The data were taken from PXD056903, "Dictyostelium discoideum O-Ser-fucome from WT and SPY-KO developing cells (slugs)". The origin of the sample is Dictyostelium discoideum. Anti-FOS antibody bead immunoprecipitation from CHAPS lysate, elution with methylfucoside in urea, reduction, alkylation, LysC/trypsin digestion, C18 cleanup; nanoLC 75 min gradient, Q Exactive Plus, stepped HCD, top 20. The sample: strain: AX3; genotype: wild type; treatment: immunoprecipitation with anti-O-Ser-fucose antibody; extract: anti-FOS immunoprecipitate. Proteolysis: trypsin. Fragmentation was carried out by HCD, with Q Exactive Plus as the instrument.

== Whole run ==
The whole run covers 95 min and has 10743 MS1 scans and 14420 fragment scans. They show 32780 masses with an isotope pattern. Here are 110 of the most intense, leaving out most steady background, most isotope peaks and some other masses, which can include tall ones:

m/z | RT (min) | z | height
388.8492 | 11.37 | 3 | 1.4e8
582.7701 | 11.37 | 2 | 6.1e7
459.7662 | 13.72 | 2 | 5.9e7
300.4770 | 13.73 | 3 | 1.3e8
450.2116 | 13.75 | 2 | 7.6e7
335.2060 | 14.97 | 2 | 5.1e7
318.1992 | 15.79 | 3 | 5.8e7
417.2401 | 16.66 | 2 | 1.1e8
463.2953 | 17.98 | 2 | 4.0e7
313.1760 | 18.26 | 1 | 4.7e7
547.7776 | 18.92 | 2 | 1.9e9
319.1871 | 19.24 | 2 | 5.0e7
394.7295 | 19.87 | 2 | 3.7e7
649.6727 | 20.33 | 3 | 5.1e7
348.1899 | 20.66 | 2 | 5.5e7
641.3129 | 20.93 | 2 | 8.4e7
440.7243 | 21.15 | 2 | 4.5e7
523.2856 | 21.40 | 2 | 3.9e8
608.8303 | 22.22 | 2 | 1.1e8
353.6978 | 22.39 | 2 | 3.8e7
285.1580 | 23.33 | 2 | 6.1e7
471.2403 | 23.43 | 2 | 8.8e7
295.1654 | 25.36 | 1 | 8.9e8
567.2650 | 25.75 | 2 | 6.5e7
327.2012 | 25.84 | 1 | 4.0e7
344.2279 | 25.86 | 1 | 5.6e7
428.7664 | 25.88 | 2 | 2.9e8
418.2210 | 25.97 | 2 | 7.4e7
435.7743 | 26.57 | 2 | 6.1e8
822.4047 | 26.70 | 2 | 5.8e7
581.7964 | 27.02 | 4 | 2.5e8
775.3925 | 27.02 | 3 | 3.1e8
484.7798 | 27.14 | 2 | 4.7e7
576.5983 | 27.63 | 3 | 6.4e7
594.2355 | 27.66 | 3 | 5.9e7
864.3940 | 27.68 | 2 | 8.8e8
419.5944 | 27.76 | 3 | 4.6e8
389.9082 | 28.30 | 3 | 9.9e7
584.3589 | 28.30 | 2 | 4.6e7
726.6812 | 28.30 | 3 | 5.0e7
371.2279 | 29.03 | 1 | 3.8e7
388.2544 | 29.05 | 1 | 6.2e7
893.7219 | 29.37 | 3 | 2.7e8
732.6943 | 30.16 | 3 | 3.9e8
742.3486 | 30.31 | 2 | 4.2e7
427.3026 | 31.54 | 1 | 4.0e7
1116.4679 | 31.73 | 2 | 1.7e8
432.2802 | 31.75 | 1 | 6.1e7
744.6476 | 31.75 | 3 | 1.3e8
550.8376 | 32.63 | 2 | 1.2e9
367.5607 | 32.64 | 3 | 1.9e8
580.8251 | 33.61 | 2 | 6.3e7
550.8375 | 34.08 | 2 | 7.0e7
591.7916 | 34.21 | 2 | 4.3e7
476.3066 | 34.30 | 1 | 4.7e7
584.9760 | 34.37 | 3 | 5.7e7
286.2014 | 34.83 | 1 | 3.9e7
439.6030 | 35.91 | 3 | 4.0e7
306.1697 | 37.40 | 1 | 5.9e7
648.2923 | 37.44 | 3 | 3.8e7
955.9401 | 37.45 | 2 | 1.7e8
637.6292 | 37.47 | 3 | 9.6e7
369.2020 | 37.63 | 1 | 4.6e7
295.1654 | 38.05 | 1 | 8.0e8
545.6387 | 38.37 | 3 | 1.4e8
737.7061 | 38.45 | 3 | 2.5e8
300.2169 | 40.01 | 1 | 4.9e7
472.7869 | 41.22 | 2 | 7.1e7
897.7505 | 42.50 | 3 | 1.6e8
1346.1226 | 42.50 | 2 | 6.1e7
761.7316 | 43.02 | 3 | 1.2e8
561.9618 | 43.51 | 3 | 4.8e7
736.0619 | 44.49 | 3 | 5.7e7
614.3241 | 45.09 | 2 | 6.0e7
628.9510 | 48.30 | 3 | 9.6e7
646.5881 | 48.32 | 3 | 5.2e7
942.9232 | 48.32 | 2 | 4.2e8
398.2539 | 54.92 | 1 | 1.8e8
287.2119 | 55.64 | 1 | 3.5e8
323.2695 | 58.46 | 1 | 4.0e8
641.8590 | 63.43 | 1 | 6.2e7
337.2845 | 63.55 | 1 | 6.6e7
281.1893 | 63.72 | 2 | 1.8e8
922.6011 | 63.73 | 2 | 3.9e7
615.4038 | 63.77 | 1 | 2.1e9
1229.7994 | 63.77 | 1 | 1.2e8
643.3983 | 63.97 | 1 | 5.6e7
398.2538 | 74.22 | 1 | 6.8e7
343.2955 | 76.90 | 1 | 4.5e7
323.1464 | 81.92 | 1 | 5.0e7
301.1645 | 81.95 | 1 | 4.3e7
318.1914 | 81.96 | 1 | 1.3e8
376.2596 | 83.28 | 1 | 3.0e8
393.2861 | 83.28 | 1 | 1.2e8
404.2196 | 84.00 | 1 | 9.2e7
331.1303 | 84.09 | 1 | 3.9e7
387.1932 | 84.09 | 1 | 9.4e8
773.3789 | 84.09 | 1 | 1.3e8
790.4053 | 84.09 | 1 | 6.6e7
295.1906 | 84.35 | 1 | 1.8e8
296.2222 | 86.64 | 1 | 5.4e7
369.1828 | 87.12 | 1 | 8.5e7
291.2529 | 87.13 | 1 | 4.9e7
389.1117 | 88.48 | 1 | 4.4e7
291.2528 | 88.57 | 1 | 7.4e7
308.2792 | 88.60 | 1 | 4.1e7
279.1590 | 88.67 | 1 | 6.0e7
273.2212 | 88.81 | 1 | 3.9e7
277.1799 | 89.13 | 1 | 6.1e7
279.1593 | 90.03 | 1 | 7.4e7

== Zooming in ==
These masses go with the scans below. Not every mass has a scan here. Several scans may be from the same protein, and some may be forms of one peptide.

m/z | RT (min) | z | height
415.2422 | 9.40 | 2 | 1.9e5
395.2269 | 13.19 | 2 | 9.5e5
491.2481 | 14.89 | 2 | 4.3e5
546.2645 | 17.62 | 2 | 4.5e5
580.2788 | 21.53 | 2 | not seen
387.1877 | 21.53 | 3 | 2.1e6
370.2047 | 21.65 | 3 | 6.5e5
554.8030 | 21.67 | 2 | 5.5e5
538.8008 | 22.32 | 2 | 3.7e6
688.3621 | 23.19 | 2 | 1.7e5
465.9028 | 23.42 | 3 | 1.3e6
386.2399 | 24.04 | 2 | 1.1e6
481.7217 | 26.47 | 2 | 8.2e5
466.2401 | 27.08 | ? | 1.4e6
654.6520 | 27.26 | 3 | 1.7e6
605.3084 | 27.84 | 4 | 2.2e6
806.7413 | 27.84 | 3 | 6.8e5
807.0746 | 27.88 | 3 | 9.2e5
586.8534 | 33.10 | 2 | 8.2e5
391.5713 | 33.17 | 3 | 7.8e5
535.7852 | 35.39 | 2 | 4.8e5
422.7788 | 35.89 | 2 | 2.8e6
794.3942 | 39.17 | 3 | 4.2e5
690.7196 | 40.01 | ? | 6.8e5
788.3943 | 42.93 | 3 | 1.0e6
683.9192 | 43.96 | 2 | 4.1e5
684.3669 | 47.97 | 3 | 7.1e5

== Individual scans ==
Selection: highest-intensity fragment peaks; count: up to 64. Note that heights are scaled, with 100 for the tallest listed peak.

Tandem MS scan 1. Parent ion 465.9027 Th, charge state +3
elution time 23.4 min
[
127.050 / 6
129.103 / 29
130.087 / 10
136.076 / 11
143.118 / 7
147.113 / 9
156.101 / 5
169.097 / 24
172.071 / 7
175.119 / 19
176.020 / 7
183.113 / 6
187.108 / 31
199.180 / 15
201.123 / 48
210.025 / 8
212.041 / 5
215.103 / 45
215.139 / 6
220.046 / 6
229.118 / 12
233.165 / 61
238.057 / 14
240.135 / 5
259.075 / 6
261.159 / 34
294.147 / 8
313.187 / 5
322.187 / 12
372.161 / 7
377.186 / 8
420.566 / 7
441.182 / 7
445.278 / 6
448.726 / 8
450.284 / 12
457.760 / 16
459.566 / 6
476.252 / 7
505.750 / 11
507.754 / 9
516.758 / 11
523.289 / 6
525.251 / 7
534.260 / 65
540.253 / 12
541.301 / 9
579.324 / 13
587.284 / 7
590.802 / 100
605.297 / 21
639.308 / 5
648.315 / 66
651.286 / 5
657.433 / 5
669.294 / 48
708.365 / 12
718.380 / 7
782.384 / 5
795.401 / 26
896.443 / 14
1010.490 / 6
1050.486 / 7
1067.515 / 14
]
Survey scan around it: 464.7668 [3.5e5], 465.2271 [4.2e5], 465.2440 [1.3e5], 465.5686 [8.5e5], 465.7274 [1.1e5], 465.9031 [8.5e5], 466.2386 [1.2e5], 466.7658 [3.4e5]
Ion assignments: {"y10^2": 590.802, "y11^2": 648.315, "y9^2": 534.260, "internal DI-CO": 201.123, "b2": 215.103, "a2": 187.108, "y6": 795.401, "y1": 175.119, "y9": 1067.515, "y7": 896.443, "y4": 579.324, "y5": 708.365, "y2": 322.187, "y3": 450.284, "internal DI": 229.118, "y8^2": 505.750, "y7^2": 448.726, "y9-H2O^2": 525.251, "y9-NH3": 1050.486, "internal GN": 172.071, "y8": 1010.490, "precursor-H2O^3": 459.566, "y11-H2O^2": 639.308}
Ranking: {"VDIGNTSEEKFR at M+1": "very high"}

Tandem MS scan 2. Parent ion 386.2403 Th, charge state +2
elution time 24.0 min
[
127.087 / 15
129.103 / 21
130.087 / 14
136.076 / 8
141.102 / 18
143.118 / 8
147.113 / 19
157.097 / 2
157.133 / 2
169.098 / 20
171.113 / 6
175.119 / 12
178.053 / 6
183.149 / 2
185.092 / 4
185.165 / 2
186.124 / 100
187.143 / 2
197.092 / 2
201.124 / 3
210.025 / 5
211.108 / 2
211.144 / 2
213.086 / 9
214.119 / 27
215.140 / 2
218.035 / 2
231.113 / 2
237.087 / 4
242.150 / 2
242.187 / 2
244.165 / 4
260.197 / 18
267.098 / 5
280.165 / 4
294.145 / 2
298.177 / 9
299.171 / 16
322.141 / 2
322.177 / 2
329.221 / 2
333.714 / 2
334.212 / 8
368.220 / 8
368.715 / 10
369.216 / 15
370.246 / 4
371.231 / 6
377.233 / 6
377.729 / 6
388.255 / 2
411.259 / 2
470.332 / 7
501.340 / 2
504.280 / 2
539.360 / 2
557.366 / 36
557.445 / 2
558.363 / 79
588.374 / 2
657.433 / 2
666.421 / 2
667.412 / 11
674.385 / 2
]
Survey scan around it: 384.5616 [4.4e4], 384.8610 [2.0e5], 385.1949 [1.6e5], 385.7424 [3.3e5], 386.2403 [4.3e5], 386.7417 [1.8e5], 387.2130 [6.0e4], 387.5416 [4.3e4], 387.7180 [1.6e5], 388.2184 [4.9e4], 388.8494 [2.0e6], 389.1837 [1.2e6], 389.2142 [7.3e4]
Ion assignments: {"a2": 186.124, "y5": 558.363, "b2": 214.119, "y1-H2O": 129.103, "y1": 147.113, "y2": 260.197, "internal GIQ": 299.171, "y1-NH3": 130.087, "internal GI-CO": 143.118, "y3-NH3": 371.231, "precursor-NH3^2": 377.729, "internal GI": 171.113, "precursor-H2O^2": 377.233, "y3-H2O": 370.246, "y4": 501.340, "y6^2": 329.221, "y6": 657.433, "y3": 388.255, "internal IQ": 242.150, "internal VG": 157.097, "b2-NH3": 197.092, "y2-H2O": 242.187}
Ranking: {"NVGIQLK": "very high"}

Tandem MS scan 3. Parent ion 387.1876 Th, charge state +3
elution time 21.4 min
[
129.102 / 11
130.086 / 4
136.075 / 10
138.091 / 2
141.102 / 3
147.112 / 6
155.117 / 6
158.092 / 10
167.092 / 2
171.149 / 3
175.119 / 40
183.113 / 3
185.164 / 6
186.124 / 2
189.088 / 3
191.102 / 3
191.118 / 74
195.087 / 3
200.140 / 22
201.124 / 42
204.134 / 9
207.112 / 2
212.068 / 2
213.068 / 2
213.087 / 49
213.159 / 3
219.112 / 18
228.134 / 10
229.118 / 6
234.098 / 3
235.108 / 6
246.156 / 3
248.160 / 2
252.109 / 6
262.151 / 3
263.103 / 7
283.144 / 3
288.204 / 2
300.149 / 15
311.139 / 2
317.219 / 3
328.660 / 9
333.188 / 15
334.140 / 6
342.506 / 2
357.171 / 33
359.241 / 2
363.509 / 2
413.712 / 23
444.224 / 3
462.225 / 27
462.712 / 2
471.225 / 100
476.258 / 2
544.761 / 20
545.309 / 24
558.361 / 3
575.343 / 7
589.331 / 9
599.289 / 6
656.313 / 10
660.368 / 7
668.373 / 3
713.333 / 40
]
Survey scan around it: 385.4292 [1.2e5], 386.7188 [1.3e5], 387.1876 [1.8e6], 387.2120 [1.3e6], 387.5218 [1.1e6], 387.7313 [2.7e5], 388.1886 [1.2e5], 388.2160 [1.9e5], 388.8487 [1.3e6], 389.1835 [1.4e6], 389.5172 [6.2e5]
Ion assignments: {"y9^2": 471.225, "a2": 191.118, "internal DL-CO": 201.124, "y1": 175.119, "y7": 713.333, "y7^2": 357.171, "y8^2": 413.712, "y10^2": 544.761, "b2": 219.112, "y5^2": 300.149, "y3": 333.188, "y1-NH3": 158.092, "y6": 656.313, "internal LGG": 228.134, "y6^2": 328.660, "internal FD": 263.103, "internal GGH": 252.109, "internal FD-CO": 235.108, "internal DL": 229.118, "b3": 334.140, "y5": 599.289, "y4-H2O": 444.224, "y2": 246.156, "internal GH": 195.087, "internal GH-CO": 167.092, "y9-NH3^2": 462.712, "y10^3": 363.509}
Ranking: {"AFDLGGHESAR": "very high"}

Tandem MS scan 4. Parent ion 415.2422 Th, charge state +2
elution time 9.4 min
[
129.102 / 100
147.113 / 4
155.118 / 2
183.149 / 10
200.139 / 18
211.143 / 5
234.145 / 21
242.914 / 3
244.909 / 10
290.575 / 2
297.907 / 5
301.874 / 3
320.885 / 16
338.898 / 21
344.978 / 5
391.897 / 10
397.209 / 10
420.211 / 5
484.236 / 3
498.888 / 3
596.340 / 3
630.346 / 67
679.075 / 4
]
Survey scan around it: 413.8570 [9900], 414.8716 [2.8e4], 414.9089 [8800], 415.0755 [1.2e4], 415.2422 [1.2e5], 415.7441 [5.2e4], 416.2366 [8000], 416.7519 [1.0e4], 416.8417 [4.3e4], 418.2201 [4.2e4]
Ion assignments: {"y1-H2O": 129.102, "y6": 630.346, "y2": 234.145, "b2": 200.139, "internal PLAD": 397.209, "y4": 420.211, "y1": 147.113, "b6": 596.340}
Ranking: {"AKPLADSK": "moderate"}

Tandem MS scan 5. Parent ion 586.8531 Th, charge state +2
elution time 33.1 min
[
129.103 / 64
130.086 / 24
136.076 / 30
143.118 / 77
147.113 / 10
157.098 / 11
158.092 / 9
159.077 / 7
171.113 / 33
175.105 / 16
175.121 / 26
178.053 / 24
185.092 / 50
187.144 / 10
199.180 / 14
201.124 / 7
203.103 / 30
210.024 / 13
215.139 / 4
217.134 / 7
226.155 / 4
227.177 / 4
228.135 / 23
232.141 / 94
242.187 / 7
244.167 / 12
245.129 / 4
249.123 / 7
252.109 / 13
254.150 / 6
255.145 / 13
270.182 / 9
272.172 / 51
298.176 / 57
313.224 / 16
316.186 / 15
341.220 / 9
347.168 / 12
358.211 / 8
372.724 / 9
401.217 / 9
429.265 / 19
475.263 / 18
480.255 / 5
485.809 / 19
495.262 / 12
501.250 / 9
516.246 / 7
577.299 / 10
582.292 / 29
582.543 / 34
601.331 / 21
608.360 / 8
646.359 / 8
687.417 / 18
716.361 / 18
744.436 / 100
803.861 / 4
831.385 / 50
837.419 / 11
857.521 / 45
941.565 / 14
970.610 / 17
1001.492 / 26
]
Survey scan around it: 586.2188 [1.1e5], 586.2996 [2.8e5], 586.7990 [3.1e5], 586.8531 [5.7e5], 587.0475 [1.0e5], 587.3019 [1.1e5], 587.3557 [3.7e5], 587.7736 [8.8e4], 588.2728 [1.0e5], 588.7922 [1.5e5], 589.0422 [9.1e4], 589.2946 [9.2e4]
Ion assignments: {"y7": 744.436, "y2": 232.141, "internal GV-CO": 129.103, "b3-H2O": 298.176, "b2-H2O": 185.092, "y8": 857.521, "b2": 203.103, "y1": 175.121, "b4": 429.265, "y9^2": 485.809, "y4": 475.263, "y6": 687.417, "y9": 970.610, "a2": 175.105, "b3": 316.186, "internal LL-CO": 199.180, "b9": 941.565, "y3": 347.168, "internal GV": 157.098, "internal TL-CO": 187.144, "internal LGV": 270.182, "y7^2": 372.724, "y1-NH3": 158.092, "internal LK": 242.187, "internal TL": 215.139, "internal LL": 227.177}
Ranking: {"TTLLGVLKDGR": "very high"}
Likely also present: GLGIDDSLEPR (2+), giving b2 171.113, b3 228.135, y2 272.172, b4 341.220, y3 401.217, y5 601.331, y6 716.361, y7 831.385, y9 1001.492

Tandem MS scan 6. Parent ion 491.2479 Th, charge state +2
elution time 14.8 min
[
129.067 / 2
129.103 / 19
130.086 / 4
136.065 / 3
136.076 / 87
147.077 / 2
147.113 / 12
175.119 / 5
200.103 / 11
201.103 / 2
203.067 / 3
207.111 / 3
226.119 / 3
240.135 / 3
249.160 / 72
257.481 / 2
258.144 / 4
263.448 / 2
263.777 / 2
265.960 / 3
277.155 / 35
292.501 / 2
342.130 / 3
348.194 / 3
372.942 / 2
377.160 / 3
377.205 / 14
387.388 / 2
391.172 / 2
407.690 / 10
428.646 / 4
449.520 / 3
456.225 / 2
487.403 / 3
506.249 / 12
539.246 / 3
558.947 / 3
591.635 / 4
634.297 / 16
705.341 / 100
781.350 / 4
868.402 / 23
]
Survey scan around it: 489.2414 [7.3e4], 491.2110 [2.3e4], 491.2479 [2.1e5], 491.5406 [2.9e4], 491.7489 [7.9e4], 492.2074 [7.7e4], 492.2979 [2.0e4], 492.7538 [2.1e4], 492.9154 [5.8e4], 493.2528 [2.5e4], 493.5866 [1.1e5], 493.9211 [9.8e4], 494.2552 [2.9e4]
Ion assignments: {"y6": 705.341, "imm Y": 136.076, "a2": 249.160, "b2": 277.155, "y7": 868.402, "y1-H2O": 129.103, "y5": 634.297, "y3": 377.205, "y1": 147.113, "y4": 506.249, "internal AQ": 200.103, "y1-NH3": 130.086, "y2-H2O": 258.144, "b3": 348.194}
Ranking: {"LYAQETEK": "very high"}

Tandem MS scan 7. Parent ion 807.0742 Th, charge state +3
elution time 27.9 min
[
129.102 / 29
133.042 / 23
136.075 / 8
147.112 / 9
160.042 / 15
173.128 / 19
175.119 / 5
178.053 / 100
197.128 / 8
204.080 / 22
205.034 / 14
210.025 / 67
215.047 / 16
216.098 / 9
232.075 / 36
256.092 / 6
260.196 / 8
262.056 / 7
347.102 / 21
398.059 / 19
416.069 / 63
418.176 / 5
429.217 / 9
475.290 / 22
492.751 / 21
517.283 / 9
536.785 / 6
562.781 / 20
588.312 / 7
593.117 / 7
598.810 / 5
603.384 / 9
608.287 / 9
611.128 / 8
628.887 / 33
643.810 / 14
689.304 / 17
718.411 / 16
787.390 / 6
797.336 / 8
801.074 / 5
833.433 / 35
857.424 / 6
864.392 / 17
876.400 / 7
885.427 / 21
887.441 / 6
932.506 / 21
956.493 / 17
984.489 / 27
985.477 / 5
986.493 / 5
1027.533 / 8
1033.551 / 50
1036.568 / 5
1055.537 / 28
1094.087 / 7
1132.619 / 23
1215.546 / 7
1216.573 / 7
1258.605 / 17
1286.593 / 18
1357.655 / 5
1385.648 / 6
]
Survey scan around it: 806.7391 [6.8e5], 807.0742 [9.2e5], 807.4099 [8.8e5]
Ion assignments: {"y9": 1033.551, "b2": 232.075, "y7": 833.433, "y1-H2O": 129.102, "b10": 1055.537, "b9": 984.489, "imm C(cam)": 133.042, "y10": 1132.619, "y4": 475.290, "a2": 204.080, "b3": 347.102, "b8": 885.427, "y8": 932.506, "b9^2": 492.751, "b12": 1286.593, "b6": 689.304, "a12": 1258.605, "a9": 956.493, "y6": 718.411, "b12^2": 643.810, "y9^2": 517.283, "y5": 603.384, "b11^2": 608.287, "internal SQ": 216.098, "y1": 147.112, "y2": 260.196, "a10": 1027.533, "internal PV": 197.128, "b11": 1215.546, "y20^2": 1094.087, "b13": 1385.648, "y19^2": 1036.568, "precursor-NH3^3": 801.074}
Ranking: {"AC(cam)DVSRPVVAC(cam)AVTVDDKSQLK at M+1": "very high"}

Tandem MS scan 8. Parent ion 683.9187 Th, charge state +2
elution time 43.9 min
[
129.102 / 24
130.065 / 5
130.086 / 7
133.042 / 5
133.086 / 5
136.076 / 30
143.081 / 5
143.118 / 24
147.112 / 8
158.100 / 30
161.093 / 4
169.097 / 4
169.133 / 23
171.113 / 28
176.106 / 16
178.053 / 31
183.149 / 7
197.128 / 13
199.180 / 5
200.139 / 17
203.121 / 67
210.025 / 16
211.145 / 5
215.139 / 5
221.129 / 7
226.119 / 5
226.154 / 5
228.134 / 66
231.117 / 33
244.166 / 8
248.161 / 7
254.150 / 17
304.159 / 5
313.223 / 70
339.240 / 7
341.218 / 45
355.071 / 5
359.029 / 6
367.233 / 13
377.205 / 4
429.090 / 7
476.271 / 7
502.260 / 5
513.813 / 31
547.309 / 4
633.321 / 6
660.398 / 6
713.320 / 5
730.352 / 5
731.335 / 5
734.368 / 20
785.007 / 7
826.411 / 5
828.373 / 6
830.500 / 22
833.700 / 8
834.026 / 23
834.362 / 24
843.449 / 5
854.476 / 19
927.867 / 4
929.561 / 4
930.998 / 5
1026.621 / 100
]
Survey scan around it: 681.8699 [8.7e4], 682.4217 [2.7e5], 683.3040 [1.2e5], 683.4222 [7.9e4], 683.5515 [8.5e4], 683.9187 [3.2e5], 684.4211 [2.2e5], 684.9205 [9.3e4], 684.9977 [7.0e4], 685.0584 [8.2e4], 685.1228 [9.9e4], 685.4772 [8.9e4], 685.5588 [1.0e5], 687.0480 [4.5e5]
Ion assignments: {"y10": 1026.621, "a4": 313.223, "b3": 228.134, "b4": 341.218, "y10^2": 513.813, "b2": 171.113, "a2": 143.118, "y1-H2O": 129.102, "y8": 830.500, "a3": 200.139, "internal PVG": 254.150, "internal GIPV": 367.233, "y1": 147.112, "y2": 248.161, "y1-NH3": 130.086, "y4": 476.271, "y6": 660.398, "y9": 929.561, "y3": 377.205, "y5": 547.309}
Ranking: {"LGGIPVGIIAVETK": "very high"}

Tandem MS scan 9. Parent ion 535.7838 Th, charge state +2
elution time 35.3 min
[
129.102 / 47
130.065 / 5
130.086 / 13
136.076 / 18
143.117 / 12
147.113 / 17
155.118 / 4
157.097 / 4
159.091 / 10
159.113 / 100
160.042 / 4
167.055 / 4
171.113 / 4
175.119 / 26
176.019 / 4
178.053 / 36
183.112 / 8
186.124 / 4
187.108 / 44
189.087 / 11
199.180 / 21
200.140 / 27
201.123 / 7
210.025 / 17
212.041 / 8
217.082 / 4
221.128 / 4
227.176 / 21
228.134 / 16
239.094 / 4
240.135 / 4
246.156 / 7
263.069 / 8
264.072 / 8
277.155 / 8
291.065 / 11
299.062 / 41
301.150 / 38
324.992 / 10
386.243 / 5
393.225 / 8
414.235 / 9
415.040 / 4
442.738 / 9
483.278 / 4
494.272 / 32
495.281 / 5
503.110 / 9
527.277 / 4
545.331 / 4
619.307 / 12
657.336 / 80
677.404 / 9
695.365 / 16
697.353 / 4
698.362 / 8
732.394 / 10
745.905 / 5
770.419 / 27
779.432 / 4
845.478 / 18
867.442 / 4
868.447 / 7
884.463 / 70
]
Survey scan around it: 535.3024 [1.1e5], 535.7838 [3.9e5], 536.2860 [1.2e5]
Ion assignments: {"a2": 159.113, "y5": 657.336, "y7": 884.463, "b2": 187.108, "b3": 301.150, "y4": 494.272, "internal NL-CO": 200.140, "y6": 770.419, "y1": 175.119, "imm Y": 136.076, "internal NL": 228.134, "y7^2": 442.738, "b4": 414.235, "internal LY": 277.155, "y3": 393.225, "y2": 246.156, "a4": 386.243, "y7-NH3": 867.442, "precursor-NH3^2": 527.277}
Ranking: {"SVNLYTFAR": "very high"}

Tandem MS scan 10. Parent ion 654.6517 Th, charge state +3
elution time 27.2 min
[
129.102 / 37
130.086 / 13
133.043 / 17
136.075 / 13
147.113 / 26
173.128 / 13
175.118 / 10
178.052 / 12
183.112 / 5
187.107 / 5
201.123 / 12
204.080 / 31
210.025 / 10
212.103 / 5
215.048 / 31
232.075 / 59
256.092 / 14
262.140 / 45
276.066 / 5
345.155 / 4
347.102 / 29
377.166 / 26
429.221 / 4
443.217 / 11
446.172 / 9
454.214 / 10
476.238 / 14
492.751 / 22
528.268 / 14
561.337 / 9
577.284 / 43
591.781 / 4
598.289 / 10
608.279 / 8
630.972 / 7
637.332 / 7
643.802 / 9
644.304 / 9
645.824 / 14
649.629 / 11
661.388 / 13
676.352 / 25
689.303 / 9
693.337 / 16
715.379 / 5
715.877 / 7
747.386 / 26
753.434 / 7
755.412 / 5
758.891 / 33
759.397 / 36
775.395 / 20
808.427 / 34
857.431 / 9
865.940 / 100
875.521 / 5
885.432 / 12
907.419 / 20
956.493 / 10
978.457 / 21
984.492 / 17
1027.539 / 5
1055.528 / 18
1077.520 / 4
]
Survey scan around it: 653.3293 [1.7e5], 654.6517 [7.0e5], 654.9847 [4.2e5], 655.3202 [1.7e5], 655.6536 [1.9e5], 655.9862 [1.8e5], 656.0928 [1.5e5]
Ion assignments: {"y16^2": 865.940, "b2": 232.075, "y2": 262.140, "y5": 577.284, "y1-H2O": 129.102, "y14^2 13C": 759.397, "y15^2": 808.427, "y14^2": 758.891, "a2": 204.080, "b3": 347.102, "y1": 147.113, "y7": 747.386, "y3": 377.166, "y6": 676.352, "b9^2": 492.751, "y9": 978.457, "y8": 907.419, "b10": 1055.528, "b9": 984.492, "imm C(cam)": 133.043, "b13^2": 693.337, "b10^2": 528.268, "y4": 476.238, "y1-NH3": 130.086, "internal VT-CO": 173.128, "internal VT": 201.123, "b8": 885.432, "b8^2": 443.217, "a9": 956.493, "y8^2": 454.214, "b12^2 13C": 644.304, "b12^2": 643.802, "b4": 446.172, "y16-NH3^2": 857.431, "b6": 689.303, "b11^2": 608.279, "y13^2 13C": 715.877, "y17^3": 630.972, "y12^2": 637.332, "internal C(cam)D": 276.066, "a10": 1027.539, "y13^2": 715.379, "internal VT-H2O": 183.112, "internal VS": 187.107, "b6^2": 345.155, "y10": 1077.520}
Ranking: {"AC(cam)DVSRPVVAC(cam)AVTVDDK": "very high"}

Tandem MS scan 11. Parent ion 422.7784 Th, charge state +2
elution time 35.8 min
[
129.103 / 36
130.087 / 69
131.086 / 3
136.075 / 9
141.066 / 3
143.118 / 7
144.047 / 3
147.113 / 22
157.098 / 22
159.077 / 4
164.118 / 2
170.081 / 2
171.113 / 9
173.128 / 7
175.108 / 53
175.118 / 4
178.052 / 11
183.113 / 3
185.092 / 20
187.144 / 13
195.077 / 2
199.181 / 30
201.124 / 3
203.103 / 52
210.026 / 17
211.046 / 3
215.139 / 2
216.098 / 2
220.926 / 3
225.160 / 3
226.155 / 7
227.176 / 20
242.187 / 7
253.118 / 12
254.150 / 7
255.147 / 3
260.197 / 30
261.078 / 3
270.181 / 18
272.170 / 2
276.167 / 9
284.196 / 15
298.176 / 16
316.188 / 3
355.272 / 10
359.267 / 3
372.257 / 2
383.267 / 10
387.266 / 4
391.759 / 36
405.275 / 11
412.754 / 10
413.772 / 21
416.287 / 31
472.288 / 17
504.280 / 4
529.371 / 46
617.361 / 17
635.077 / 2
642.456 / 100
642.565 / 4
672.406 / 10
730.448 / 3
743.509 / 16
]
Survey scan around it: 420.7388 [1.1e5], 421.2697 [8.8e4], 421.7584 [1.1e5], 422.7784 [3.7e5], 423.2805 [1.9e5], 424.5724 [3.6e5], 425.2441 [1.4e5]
Against scan 5, this peptide measures about 328.15 Da lighter. Recurring here: scan 5's b2 and b3. Shifted by that mass: scan 5's y4 to 147.113 (y1 here), y6 to 359.267 (y3 here), y7 to 416.287 (y4 here), y8 to 529.371 (y5 here), y9 to 642.456 (y6 here).
Ion assignments: {"y6": 642.456, "y1-NH3": 130.087, "a2": 175.108, "b2": 203.103, "y5": 529.371, "y1-H2O": 129.103, "y4": 416.287, "internal LL-CO": 199.181, "y2": 260.197, "y1": 147.113, "internal GV": 157.098, "precursor-H2O^2": 413.772, "b2-H2O": 185.092, "internal LL": 227.176, "internal LGV": 270.181, "b3-H2O": 298.176, "y7": 743.509, "internal LLG": 284.196, "internal TL-CO": 187.144, "internal LLGV": 383.267, "internal LG": 171.113, "y2-H2O": 242.187, "internal LG-CO": 143.118, "y3": 359.267, "b3": 316.188, "y7^2": 372.257, "internal TL": 215.139}
Ranking: {"TTLLGVLK": "very high"}

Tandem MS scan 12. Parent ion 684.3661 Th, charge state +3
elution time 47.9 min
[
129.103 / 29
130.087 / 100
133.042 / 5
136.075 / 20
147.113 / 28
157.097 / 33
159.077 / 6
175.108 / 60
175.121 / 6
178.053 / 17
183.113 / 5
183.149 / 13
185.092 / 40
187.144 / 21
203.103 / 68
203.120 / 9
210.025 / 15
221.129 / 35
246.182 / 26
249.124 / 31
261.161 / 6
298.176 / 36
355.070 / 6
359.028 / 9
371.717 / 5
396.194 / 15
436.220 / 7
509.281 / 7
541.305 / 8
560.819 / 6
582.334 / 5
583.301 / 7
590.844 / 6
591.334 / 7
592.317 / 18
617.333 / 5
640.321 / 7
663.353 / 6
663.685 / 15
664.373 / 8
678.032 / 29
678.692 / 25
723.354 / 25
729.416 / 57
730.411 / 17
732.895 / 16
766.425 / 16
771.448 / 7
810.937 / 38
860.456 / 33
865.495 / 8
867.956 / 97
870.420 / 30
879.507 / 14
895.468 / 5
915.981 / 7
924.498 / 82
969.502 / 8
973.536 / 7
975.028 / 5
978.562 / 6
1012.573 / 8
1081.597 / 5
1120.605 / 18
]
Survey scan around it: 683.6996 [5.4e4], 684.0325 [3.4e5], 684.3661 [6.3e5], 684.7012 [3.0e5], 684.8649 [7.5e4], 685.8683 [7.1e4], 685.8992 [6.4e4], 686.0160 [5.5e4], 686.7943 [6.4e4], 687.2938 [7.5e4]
Ion assignments: {"y1-NH3": 130.087, "y15^2": 867.956, "y16^2": 924.498, "b2": 203.103, "a2": 175.108, "b2-H2O": 185.092, "y14^2": 810.937, "b3-H2O": 298.176, "internal GV": 157.097, "y7": 870.420, "y1-H2O": 129.103, "precursor-H2O^3": 678.032, "y1": 147.113, "y2": 246.182, "y6": 723.354, "y5": 592.317, "y12^2": 732.895, "b12^2": 664.373, "b10^2": 541.305, "y8": 969.502, "y16-NH3^2": 915.981, "b11^2": 590.844, "imm C(cam)": 133.042, "y17^2": 975.028, "b11-NH3^2": 582.334, "b7^2": 371.717, "b10": 1081.597}
Ranking: {"TTLNGVRPIEVFMC(cam)SVVK at M+1": "very high"}

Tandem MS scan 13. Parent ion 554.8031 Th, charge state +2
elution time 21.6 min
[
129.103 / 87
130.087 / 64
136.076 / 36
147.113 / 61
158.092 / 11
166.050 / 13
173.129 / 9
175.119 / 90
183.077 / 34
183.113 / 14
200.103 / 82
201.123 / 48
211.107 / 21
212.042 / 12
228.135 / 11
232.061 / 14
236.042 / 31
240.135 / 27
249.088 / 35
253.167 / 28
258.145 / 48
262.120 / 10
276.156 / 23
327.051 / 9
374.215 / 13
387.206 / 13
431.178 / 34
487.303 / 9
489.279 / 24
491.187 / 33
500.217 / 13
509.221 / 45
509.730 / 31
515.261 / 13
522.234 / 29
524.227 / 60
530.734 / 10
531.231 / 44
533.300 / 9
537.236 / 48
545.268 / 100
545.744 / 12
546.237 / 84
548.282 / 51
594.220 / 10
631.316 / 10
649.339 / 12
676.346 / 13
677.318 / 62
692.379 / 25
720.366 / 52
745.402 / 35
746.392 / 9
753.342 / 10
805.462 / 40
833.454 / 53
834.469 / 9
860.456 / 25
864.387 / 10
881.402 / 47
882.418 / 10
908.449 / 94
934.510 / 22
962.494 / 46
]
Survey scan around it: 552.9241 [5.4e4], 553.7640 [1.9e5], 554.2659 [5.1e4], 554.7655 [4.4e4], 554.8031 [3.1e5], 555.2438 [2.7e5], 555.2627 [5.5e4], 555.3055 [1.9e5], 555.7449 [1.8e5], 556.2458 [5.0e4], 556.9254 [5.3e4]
Ion assignments: {"y1-H2O": 129.103, "y1-NH3": 130.087, "y1": 147.113, "b7": 833.454, "b6": 720.366, "b4": 548.282, "y2-H2O": 258.145, "b8": 962.494, "a7": 805.462, "imm Y": 136.076, "b2-NH3": 253.167, "y2": 276.156, "y6": 676.346, "b5": 649.339, "b5-H2O": 631.316}
Ranking: {"IRYDTALEK": "very high"}

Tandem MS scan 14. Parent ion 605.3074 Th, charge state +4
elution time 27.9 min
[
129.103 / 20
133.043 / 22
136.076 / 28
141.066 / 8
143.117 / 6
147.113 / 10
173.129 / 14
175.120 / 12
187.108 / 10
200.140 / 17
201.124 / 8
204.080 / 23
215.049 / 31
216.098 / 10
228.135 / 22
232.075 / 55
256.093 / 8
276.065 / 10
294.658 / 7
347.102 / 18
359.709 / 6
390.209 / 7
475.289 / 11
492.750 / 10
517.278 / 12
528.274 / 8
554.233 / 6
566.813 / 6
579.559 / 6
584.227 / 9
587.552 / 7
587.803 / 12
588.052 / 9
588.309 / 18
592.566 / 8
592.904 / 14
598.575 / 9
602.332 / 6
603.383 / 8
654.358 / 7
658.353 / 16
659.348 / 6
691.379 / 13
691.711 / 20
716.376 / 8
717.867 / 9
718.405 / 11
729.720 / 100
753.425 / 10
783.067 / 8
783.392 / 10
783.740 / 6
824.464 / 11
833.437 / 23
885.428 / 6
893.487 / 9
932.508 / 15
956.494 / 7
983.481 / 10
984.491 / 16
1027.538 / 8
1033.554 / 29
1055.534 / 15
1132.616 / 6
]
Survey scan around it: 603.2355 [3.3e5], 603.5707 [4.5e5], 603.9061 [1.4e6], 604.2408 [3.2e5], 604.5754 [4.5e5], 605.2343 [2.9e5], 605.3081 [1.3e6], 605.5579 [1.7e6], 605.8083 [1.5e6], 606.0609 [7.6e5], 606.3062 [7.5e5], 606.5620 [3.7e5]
Against scan 10, this peptide measures about 456.27 Da heavier. Shared peaks include scan 10's b2, b3, b8, b9, b9^2, b10, b10^2 and y1. Shifted by that mass: scan 10's y2 to 718.405 (y6 here), y3 to 833.437 (y7 here), y4 to 932.508 (y8 here), y5 to 1033.554 (y9 here), y6 to 1132.616 (y10 here).
Ion assignments: {"y20^3": 729.720, "b2": 232.075, "y9": 1033.554, "y7": 833.437, "a2": 204.080, "imm C(cam)": 133.043, "y1-H2O": 129.103, "y19^3 13C": 691.711, "b3": 347.102, "y18^3": 658.353, "b9": 984.491, "y8": 932.508, "b10": 1055.534, "internal VT-CO": 173.129, "y19^3": 691.379, "y21^4 13C": 587.803, "y9^2": 517.278, "y6": 718.405, "y4": 475.289, "b9^2": 492.750, "y1": 147.113, "internal SQ": 216.098, "internal VS": 187.108, "internal C(cam)D": 276.065, "y13^2": 717.867, "y21^4 13C2": 588.052, "b10^2": 528.274, "internal VT": 201.124, "a10": 1027.538, "y5": 603.383, "y21^3": 783.067, "y21^4": 587.552, "a9": 956.494, "y10": 1132.616, "y6^2": 359.709, "b8": 885.428, "y10^2": 566.813, "y11^2": 602.332}
Ranking: {"AC(cam)DVSRPVVAC(cam)AVTVDDKSQLK": "very high"}

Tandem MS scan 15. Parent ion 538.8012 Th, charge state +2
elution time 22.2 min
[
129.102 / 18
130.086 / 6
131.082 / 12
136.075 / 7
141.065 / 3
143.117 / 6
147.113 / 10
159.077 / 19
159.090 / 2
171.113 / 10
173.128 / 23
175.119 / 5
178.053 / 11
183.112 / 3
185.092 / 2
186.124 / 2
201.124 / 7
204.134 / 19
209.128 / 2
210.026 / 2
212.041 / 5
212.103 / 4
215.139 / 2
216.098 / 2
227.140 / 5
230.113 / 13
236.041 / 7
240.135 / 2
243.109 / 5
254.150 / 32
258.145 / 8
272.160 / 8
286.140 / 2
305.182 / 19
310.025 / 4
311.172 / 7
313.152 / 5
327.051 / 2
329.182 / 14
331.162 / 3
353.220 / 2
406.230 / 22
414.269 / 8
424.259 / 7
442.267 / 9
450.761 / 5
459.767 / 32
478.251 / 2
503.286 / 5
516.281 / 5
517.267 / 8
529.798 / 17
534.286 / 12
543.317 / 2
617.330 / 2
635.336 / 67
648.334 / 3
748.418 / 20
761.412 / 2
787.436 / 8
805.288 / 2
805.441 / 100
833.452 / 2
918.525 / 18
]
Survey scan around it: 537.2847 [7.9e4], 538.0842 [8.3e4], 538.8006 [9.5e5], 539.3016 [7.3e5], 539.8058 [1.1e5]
Ion assignments: {"y8": 805.441, "y6": 635.336, "y9^2": 459.767, "b3-H2O": 254.150, "internal SL-CO": 173.128, "y4": 406.230, "y7": 748.418, "b2": 159.077, "y2": 204.134, "y3": 305.182, "y1-H2O": 129.102, "y9": 918.525, "precursor-H2O^2": 529.798, "b4": 329.182, "internal TQ": 230.113, "y5": 534.286, "a2": 131.082, "y1": 147.113, "internal LG": 171.113, "b5": 442.267, "b3": 272.160, "a5": 414.269, "y5-NH3": 517.267, "y8-H2O": 787.436, "internal SLG": 258.145, "internal SL": 201.124, "b4-H2O": 311.172, "b5-H2O": 424.259, "internal LG-CO": 143.117, "y1-NH3": 130.086, "y10^2": 503.286, "y5-H2O": 516.281, "y9-H2O^2": 450.761, "internal TQT-H2O": 313.152, "internal TQ-H2O": 212.103, "internal SL-H2O": 183.112, "b2-H2O": 141.065, "internal TQT": 331.162, "internal SLG-H2O": 240.135, "internal LT": 215.139, "y6-H2O": 617.330, "b6": 543.317, "y2-H2O": 186.124}
Ranking: {"ASLGLTQTTGK": "very high"}

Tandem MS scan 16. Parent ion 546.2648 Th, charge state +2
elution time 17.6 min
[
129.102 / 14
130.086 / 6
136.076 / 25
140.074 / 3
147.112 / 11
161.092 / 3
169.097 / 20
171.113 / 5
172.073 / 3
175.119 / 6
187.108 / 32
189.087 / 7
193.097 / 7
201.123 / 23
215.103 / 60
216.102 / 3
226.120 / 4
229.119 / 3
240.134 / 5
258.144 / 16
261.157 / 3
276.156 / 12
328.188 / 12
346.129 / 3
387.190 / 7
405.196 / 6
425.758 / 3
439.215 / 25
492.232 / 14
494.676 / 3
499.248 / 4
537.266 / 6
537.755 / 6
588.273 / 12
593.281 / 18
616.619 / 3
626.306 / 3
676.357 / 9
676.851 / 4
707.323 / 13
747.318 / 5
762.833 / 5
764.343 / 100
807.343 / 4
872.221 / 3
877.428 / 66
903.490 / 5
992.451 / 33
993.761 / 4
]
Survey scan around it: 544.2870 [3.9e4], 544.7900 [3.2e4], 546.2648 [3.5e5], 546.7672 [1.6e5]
Ion assignments: {"y7": 764.343, "y8": 877.428, "b2": 215.103, "y9": 992.451, "a2": 187.108, "y8^2": 439.215, "internal DI-CO": 201.123, "y5": 593.281, "y2-H2O": 258.144, "y1-H2O": 129.102, "y4": 492.232, "y6": 707.323, "y2": 276.156, "b3": 328.188, "y1": 147.112, "y3-H2O": 387.190, "internal TS": 189.087, "y1-NH3": 130.086, "precursor-NH3^2": 537.755, "precursor-H2O^2": 537.266, "y3": 405.196, "y7-NH3": 747.318, "internal IG": 171.113, "b5": 499.248, "internal GN": 172.073, "internal DI": 229.119, "internal TS-CO": 161.092}
Ranking: {"VDIGNTSEEK": "very high"}

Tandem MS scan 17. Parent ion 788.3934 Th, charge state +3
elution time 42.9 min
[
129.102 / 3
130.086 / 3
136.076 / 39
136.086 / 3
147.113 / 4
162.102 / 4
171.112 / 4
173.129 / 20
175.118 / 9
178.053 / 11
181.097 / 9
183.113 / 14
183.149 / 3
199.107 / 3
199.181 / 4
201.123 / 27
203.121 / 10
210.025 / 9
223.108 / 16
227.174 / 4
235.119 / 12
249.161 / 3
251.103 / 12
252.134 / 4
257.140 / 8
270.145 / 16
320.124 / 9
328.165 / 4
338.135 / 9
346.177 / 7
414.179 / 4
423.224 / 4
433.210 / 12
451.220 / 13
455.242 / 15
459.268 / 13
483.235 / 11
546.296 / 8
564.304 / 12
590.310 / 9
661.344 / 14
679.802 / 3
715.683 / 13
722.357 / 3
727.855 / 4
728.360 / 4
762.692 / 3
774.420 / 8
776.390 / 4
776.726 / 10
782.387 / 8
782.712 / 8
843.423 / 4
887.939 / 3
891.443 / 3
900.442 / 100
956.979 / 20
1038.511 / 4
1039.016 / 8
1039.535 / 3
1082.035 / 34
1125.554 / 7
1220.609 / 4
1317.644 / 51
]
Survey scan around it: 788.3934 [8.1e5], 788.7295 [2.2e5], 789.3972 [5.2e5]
Ion assignments: {"y16^2": 900.442, "y12": 1317.644, "imm Y": 136.076, "y19^2": 1082.035, "b2": 201.123, "a2": 173.129, "y17^2": 956.979, "b3-H2O": 270.145, "internal SY-CO": 223.108, "b2-H2O": 183.113, "b6": 661.344, "b4": 451.220, "y4": 459.268, "internal HP": 235.119, "b4-H2O": 433.210, "b5": 564.304, "internal SY": 251.103, "internal PTFH": 483.235, "internal SSY": 338.135, "internal SSY-H2O": 320.124, "y5": 590.310, "y1": 175.118, "internal PT-H2O": 181.097, "b5-H2O": 546.296, "precursor-NH3^3": 782.712, "precursor-H2O^3": 782.387, "b19^2 13C": 1039.016, "y7": 774.420, "y20^2": 1125.554, "internal PTF": 346.177, "y13^2 13C": 728.360, "internal PT-CO": 171.112, "b19^2": 1038.511, "internal PTF-H2O": 328.165, "y13^2": 727.855, "y11": 1220.609, "a4": 423.224, "internal PT": 199.107, "y16-H2O^2": 891.443}
Ranking: {"LSSYLPTFHPTSEELAMGNIR": "very high"}

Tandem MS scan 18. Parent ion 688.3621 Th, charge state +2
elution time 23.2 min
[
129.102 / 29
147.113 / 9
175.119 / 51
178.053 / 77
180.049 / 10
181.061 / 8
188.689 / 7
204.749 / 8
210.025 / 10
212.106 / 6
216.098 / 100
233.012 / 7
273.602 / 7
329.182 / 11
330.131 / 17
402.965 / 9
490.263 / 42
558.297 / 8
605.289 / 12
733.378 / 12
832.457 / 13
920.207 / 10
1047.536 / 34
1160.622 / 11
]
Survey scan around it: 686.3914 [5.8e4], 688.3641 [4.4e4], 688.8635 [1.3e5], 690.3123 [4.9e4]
Ion assignments: {"b2": 216.098, "y1": 175.119, "y4": 490.263, "y9": 1047.536, "y7": 832.457, "y6": 733.378, "y5": 605.289, "y10": 1160.622, "b3": 329.182}
Ranking: {"SQITNVKDSLDR": "very high"}

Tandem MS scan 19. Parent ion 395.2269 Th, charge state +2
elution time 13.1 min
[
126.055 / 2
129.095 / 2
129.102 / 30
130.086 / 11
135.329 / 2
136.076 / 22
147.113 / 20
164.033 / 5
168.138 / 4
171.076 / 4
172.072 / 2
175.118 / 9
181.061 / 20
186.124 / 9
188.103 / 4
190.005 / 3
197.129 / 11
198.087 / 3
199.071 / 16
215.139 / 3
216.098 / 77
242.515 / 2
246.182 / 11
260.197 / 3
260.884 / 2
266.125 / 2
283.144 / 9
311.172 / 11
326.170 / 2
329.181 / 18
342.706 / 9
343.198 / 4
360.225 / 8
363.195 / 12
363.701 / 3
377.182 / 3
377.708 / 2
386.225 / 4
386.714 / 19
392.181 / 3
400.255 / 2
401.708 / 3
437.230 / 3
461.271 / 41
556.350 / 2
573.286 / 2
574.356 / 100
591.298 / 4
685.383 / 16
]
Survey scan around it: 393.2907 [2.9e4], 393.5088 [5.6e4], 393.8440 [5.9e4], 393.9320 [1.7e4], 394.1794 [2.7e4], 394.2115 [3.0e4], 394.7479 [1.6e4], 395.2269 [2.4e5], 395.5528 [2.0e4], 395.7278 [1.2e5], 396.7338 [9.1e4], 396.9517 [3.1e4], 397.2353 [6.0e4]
Compared with scan 18, the neutral mass is about 586.27 Da lighter. Recurring here: scan 18's b2 and b3. Shifted by that mass: scan 18's y6 to 147.113 (y1 here), y7 to 246.182 (y2 here), y9 to 461.271 (y4 here), y10 to 574.356 (y5 here).
Ion assignments: {"y5": 574.356, "b2": 216.098, "y4": 461.271, "y1-H2O": 129.102, "y1": 147.113, "precursor-NH3^2": 386.714, "b3": 329.181, "b2-NH3": 199.071, "y6-NH3": 685.383, "y2": 246.182, "y1-NH3": 130.086, "b3-H2O": 311.172, "internal IT-H2O": 197.129, "y6-H2O^2": 342.706, "y3": 360.225, "y3-NH3": 343.198, "precursor-H2O^2": 386.225, "a2": 188.103, "b2-H2O": 198.087, "internal IT": 215.139, "y5-H2O": 556.350}
Ranking: {"SQITNVK": "very high"}

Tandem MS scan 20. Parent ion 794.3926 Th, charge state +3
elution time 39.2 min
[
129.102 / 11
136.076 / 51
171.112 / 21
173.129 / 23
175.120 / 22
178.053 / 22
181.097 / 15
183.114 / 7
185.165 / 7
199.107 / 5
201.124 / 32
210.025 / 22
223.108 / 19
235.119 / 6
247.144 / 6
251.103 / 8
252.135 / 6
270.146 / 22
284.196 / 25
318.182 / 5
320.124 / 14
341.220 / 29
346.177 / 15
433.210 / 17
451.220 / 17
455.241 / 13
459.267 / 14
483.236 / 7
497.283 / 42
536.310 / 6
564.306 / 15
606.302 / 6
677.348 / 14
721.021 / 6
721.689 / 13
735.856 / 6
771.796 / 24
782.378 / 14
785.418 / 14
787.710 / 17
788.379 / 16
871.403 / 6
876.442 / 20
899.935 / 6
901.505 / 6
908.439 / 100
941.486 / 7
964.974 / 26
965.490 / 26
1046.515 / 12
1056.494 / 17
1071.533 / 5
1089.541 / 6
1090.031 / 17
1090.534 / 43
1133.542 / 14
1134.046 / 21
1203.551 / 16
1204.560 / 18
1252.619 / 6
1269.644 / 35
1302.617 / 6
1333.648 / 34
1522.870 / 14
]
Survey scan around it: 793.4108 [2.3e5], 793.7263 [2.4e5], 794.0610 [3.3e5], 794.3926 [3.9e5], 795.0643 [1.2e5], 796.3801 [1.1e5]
Ion assignments: {"y16^2": 908.439, "imm Y": 136.076, "y19^2 13C": 1090.534, "y12-CH4SO": 1269.644, "y12": 1333.648, "b2": 201.124, "y17^2": 964.974, "a2": 173.129, "y1": 175.120, "b3-H2O": 270.146, "internal PT-CO": 171.112, "y20^2 13C": 1134.046, "y16-CH4SO^2": 876.442, "internal SY-CO": 223.108, "precursor-H2O^3": 787.710, "y19^2": 1090.031, "b4-H2O": 433.210, "b4": 451.220, "internal PT-H2O": 181.097, "b5": 564.306, "internal PTF": 346.177, "y4": 459.267, "y6": 677.348, "y20^2": 1133.542, "b9": 1046.515, "internal SY": 251.103, "b2-H2O": 183.114, "internal PTFH": 483.236, "internal HP": 235.119, "y5": 606.302, "y13^2": 735.856, "a5": 536.310, "y16-NH3^2": 899.935, "internal PT": 199.107}
Ranking: {"LSSYLPTFHPTSEELAM(ox)GNIR at M+2": "very high"}

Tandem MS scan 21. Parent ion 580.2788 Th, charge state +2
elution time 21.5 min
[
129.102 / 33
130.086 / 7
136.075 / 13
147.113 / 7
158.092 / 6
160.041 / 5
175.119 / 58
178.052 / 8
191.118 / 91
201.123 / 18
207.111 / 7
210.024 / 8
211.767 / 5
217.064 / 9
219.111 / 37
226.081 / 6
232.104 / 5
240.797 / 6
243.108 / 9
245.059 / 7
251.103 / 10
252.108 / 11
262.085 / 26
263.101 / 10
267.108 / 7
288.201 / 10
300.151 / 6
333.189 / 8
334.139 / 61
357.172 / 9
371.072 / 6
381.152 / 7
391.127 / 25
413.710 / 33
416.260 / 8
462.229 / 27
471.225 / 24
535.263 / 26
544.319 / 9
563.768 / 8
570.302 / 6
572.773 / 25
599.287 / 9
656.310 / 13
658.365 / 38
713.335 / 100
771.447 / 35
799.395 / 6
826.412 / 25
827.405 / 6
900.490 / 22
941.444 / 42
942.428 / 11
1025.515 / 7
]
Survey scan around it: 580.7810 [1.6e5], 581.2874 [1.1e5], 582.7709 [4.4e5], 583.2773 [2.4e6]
The same neutral mass as scan 3, in a different charge state and at about the same time. The peaks in common include that scan's y3, y5, y5^2, y6, y7, y7^2, y8^2 and y9^2.
Ion assignments: {"y7": 713.335, "a2": 191.118, "b3": 334.139, "y1": 175.119, "y9": 941.444, "b2": 219.111, "y8^2": 413.710, "y4": 462.229, "y8": 826.412, "y9^2": 471.225, "y6": 656.310, "internal GGH": 252.108, "internal FD": 263.101, "y7^2": 357.172, "y5": 599.287, "y3": 333.189, "internal HE": 267.108, "internal GGHE": 381.152, "y1-NH3": 158.092, "y5^2": 300.151}
Ranking: {"AFDLGGHESAR": "very high"}

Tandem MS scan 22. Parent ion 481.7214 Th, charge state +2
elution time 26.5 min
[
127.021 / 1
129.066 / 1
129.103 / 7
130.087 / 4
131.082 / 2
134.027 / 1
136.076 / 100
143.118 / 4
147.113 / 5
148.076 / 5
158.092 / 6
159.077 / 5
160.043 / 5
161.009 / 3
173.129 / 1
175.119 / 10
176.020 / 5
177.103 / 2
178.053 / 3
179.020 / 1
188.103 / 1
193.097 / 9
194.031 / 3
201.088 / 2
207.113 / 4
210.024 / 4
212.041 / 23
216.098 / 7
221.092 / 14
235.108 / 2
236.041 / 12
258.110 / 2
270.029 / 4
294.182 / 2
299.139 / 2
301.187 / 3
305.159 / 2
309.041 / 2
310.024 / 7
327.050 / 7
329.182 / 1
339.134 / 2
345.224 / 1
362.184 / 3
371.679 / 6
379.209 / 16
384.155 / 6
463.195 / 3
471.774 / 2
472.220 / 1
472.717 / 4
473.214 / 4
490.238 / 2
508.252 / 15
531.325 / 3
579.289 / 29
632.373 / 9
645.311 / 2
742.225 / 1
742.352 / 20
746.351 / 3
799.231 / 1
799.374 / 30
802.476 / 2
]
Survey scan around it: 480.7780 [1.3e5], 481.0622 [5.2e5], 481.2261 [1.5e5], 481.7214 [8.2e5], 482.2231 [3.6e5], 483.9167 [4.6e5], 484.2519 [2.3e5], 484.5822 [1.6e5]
Ion assignments: {"imm Y": 136.076, "y7": 799.374, "y5": 579.289, "y6": 742.352, "y3": 379.209, "y4": 508.252, "b2": 221.092, "y1": 175.119, "a2": 193.097, "y6^2": 371.679, "b3": 384.155, "y1-NH3": 158.092, "precursor-NH3^2": 473.214, "internal YA-CO": 207.113, "precursor-H2O^2": 472.717, "y3-NH3": 362.184, "internal YA": 235.108, "internal AE": 201.088, "internal AEG": 258.110, "y2-NH3": 305.159, "y4-H2O": 490.238}
Ranking: {"YGYAEGFR": "very high"}

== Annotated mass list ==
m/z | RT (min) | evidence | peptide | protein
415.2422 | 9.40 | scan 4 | AKPLADSK (uncertain) | DDB_G0282243, if the peptide is right
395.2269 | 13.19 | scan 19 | SQITNVK | DDB_G0282243
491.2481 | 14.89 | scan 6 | LYAQETEK | BAR domain-containing protein (Q54MM9)
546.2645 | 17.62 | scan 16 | VDIGNTSEEK | sarA
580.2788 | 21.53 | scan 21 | AFDLGGHESAR | sarA
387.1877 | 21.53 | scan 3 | AFDLGGHESAR | sarA
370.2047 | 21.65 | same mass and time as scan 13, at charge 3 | IRYDTALEK | BAR domain-containing protein (Q54MM9)
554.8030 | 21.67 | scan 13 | IRYDTALEK | BAR domain-containing protein (Q54MM9)
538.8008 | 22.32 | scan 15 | ASLGLTQTTGK | sarA
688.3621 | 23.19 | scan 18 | SQITNVKDSLDR | DDB_G0282243
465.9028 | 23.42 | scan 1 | VDIGNTSEEKFR at M+1 | sarA
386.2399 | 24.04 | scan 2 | NVGIQLK | BAR domain-containing protein (Q54MM9)
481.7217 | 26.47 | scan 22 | YGYAEGFR | sarA
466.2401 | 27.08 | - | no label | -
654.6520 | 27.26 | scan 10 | AC(cam)DVSRPVVAC(cam)AVTVDDK | DDB_G0282243
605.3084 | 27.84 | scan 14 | AC(cam)DVSRPVVAC(cam)AVTVDDKSQLK | DDB_G0282243
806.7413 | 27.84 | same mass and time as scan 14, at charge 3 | AC(cam)DVSRPVVAC(cam)AVTVDDKSQLK | DDB_G0282243
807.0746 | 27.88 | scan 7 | AC(cam)DVSRPVVAC(cam)AVTVDDKSQLK at M+1 | DDB_G0282243
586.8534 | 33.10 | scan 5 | TTLLGVLKDGR | sarA
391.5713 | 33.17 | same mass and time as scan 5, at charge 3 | TTLLGVLKDGR | sarA
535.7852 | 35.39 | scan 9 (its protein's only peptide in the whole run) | SVNLYTFAR | Uncharacterized protein (Q54M12) (rests on one peptide)
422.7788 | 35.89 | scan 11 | TTLLGVLK | sarA
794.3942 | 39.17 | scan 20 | LSSYLPTFHPTSEELAM(ox)GNIR at M+2 | sarA
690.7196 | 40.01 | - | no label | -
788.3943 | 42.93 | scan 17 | LSSYLPTFHPTSEELAMGNIR | sarA
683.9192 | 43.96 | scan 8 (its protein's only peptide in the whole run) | LGGIPVGIIAVETK | accA (rests on one peptide)
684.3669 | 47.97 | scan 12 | TTLNGVRPIEVFMC(cam)SVVK at M+1 | sarA

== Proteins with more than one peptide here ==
- Scans 1, 3, 5, 11, 12, 15, 16, 17, 20, 21 and 22: 9 peptides of Small COPII coat GTPase SAR1A (sarA, Q559R0). These scans cover residues 34-65, 68-78, 131-153, 156-173 and 175-182 of its 188 residues.
- Scans 2, 6 and 13: 3 peptides of BAR domain-containing protein (DDB_G0285851, Q54MM9). These scans cover residues 54-61, 92-98 and 142-150 of its 235 residues.
- Scans 7, 10, 14, 18 and 19: 4 peptides of NHP2-like protein 1 homolog (DDB_G0282243, Q54ST0). These scans cover residues 92-125 of its 129 residues. Scan 4 may belong here too.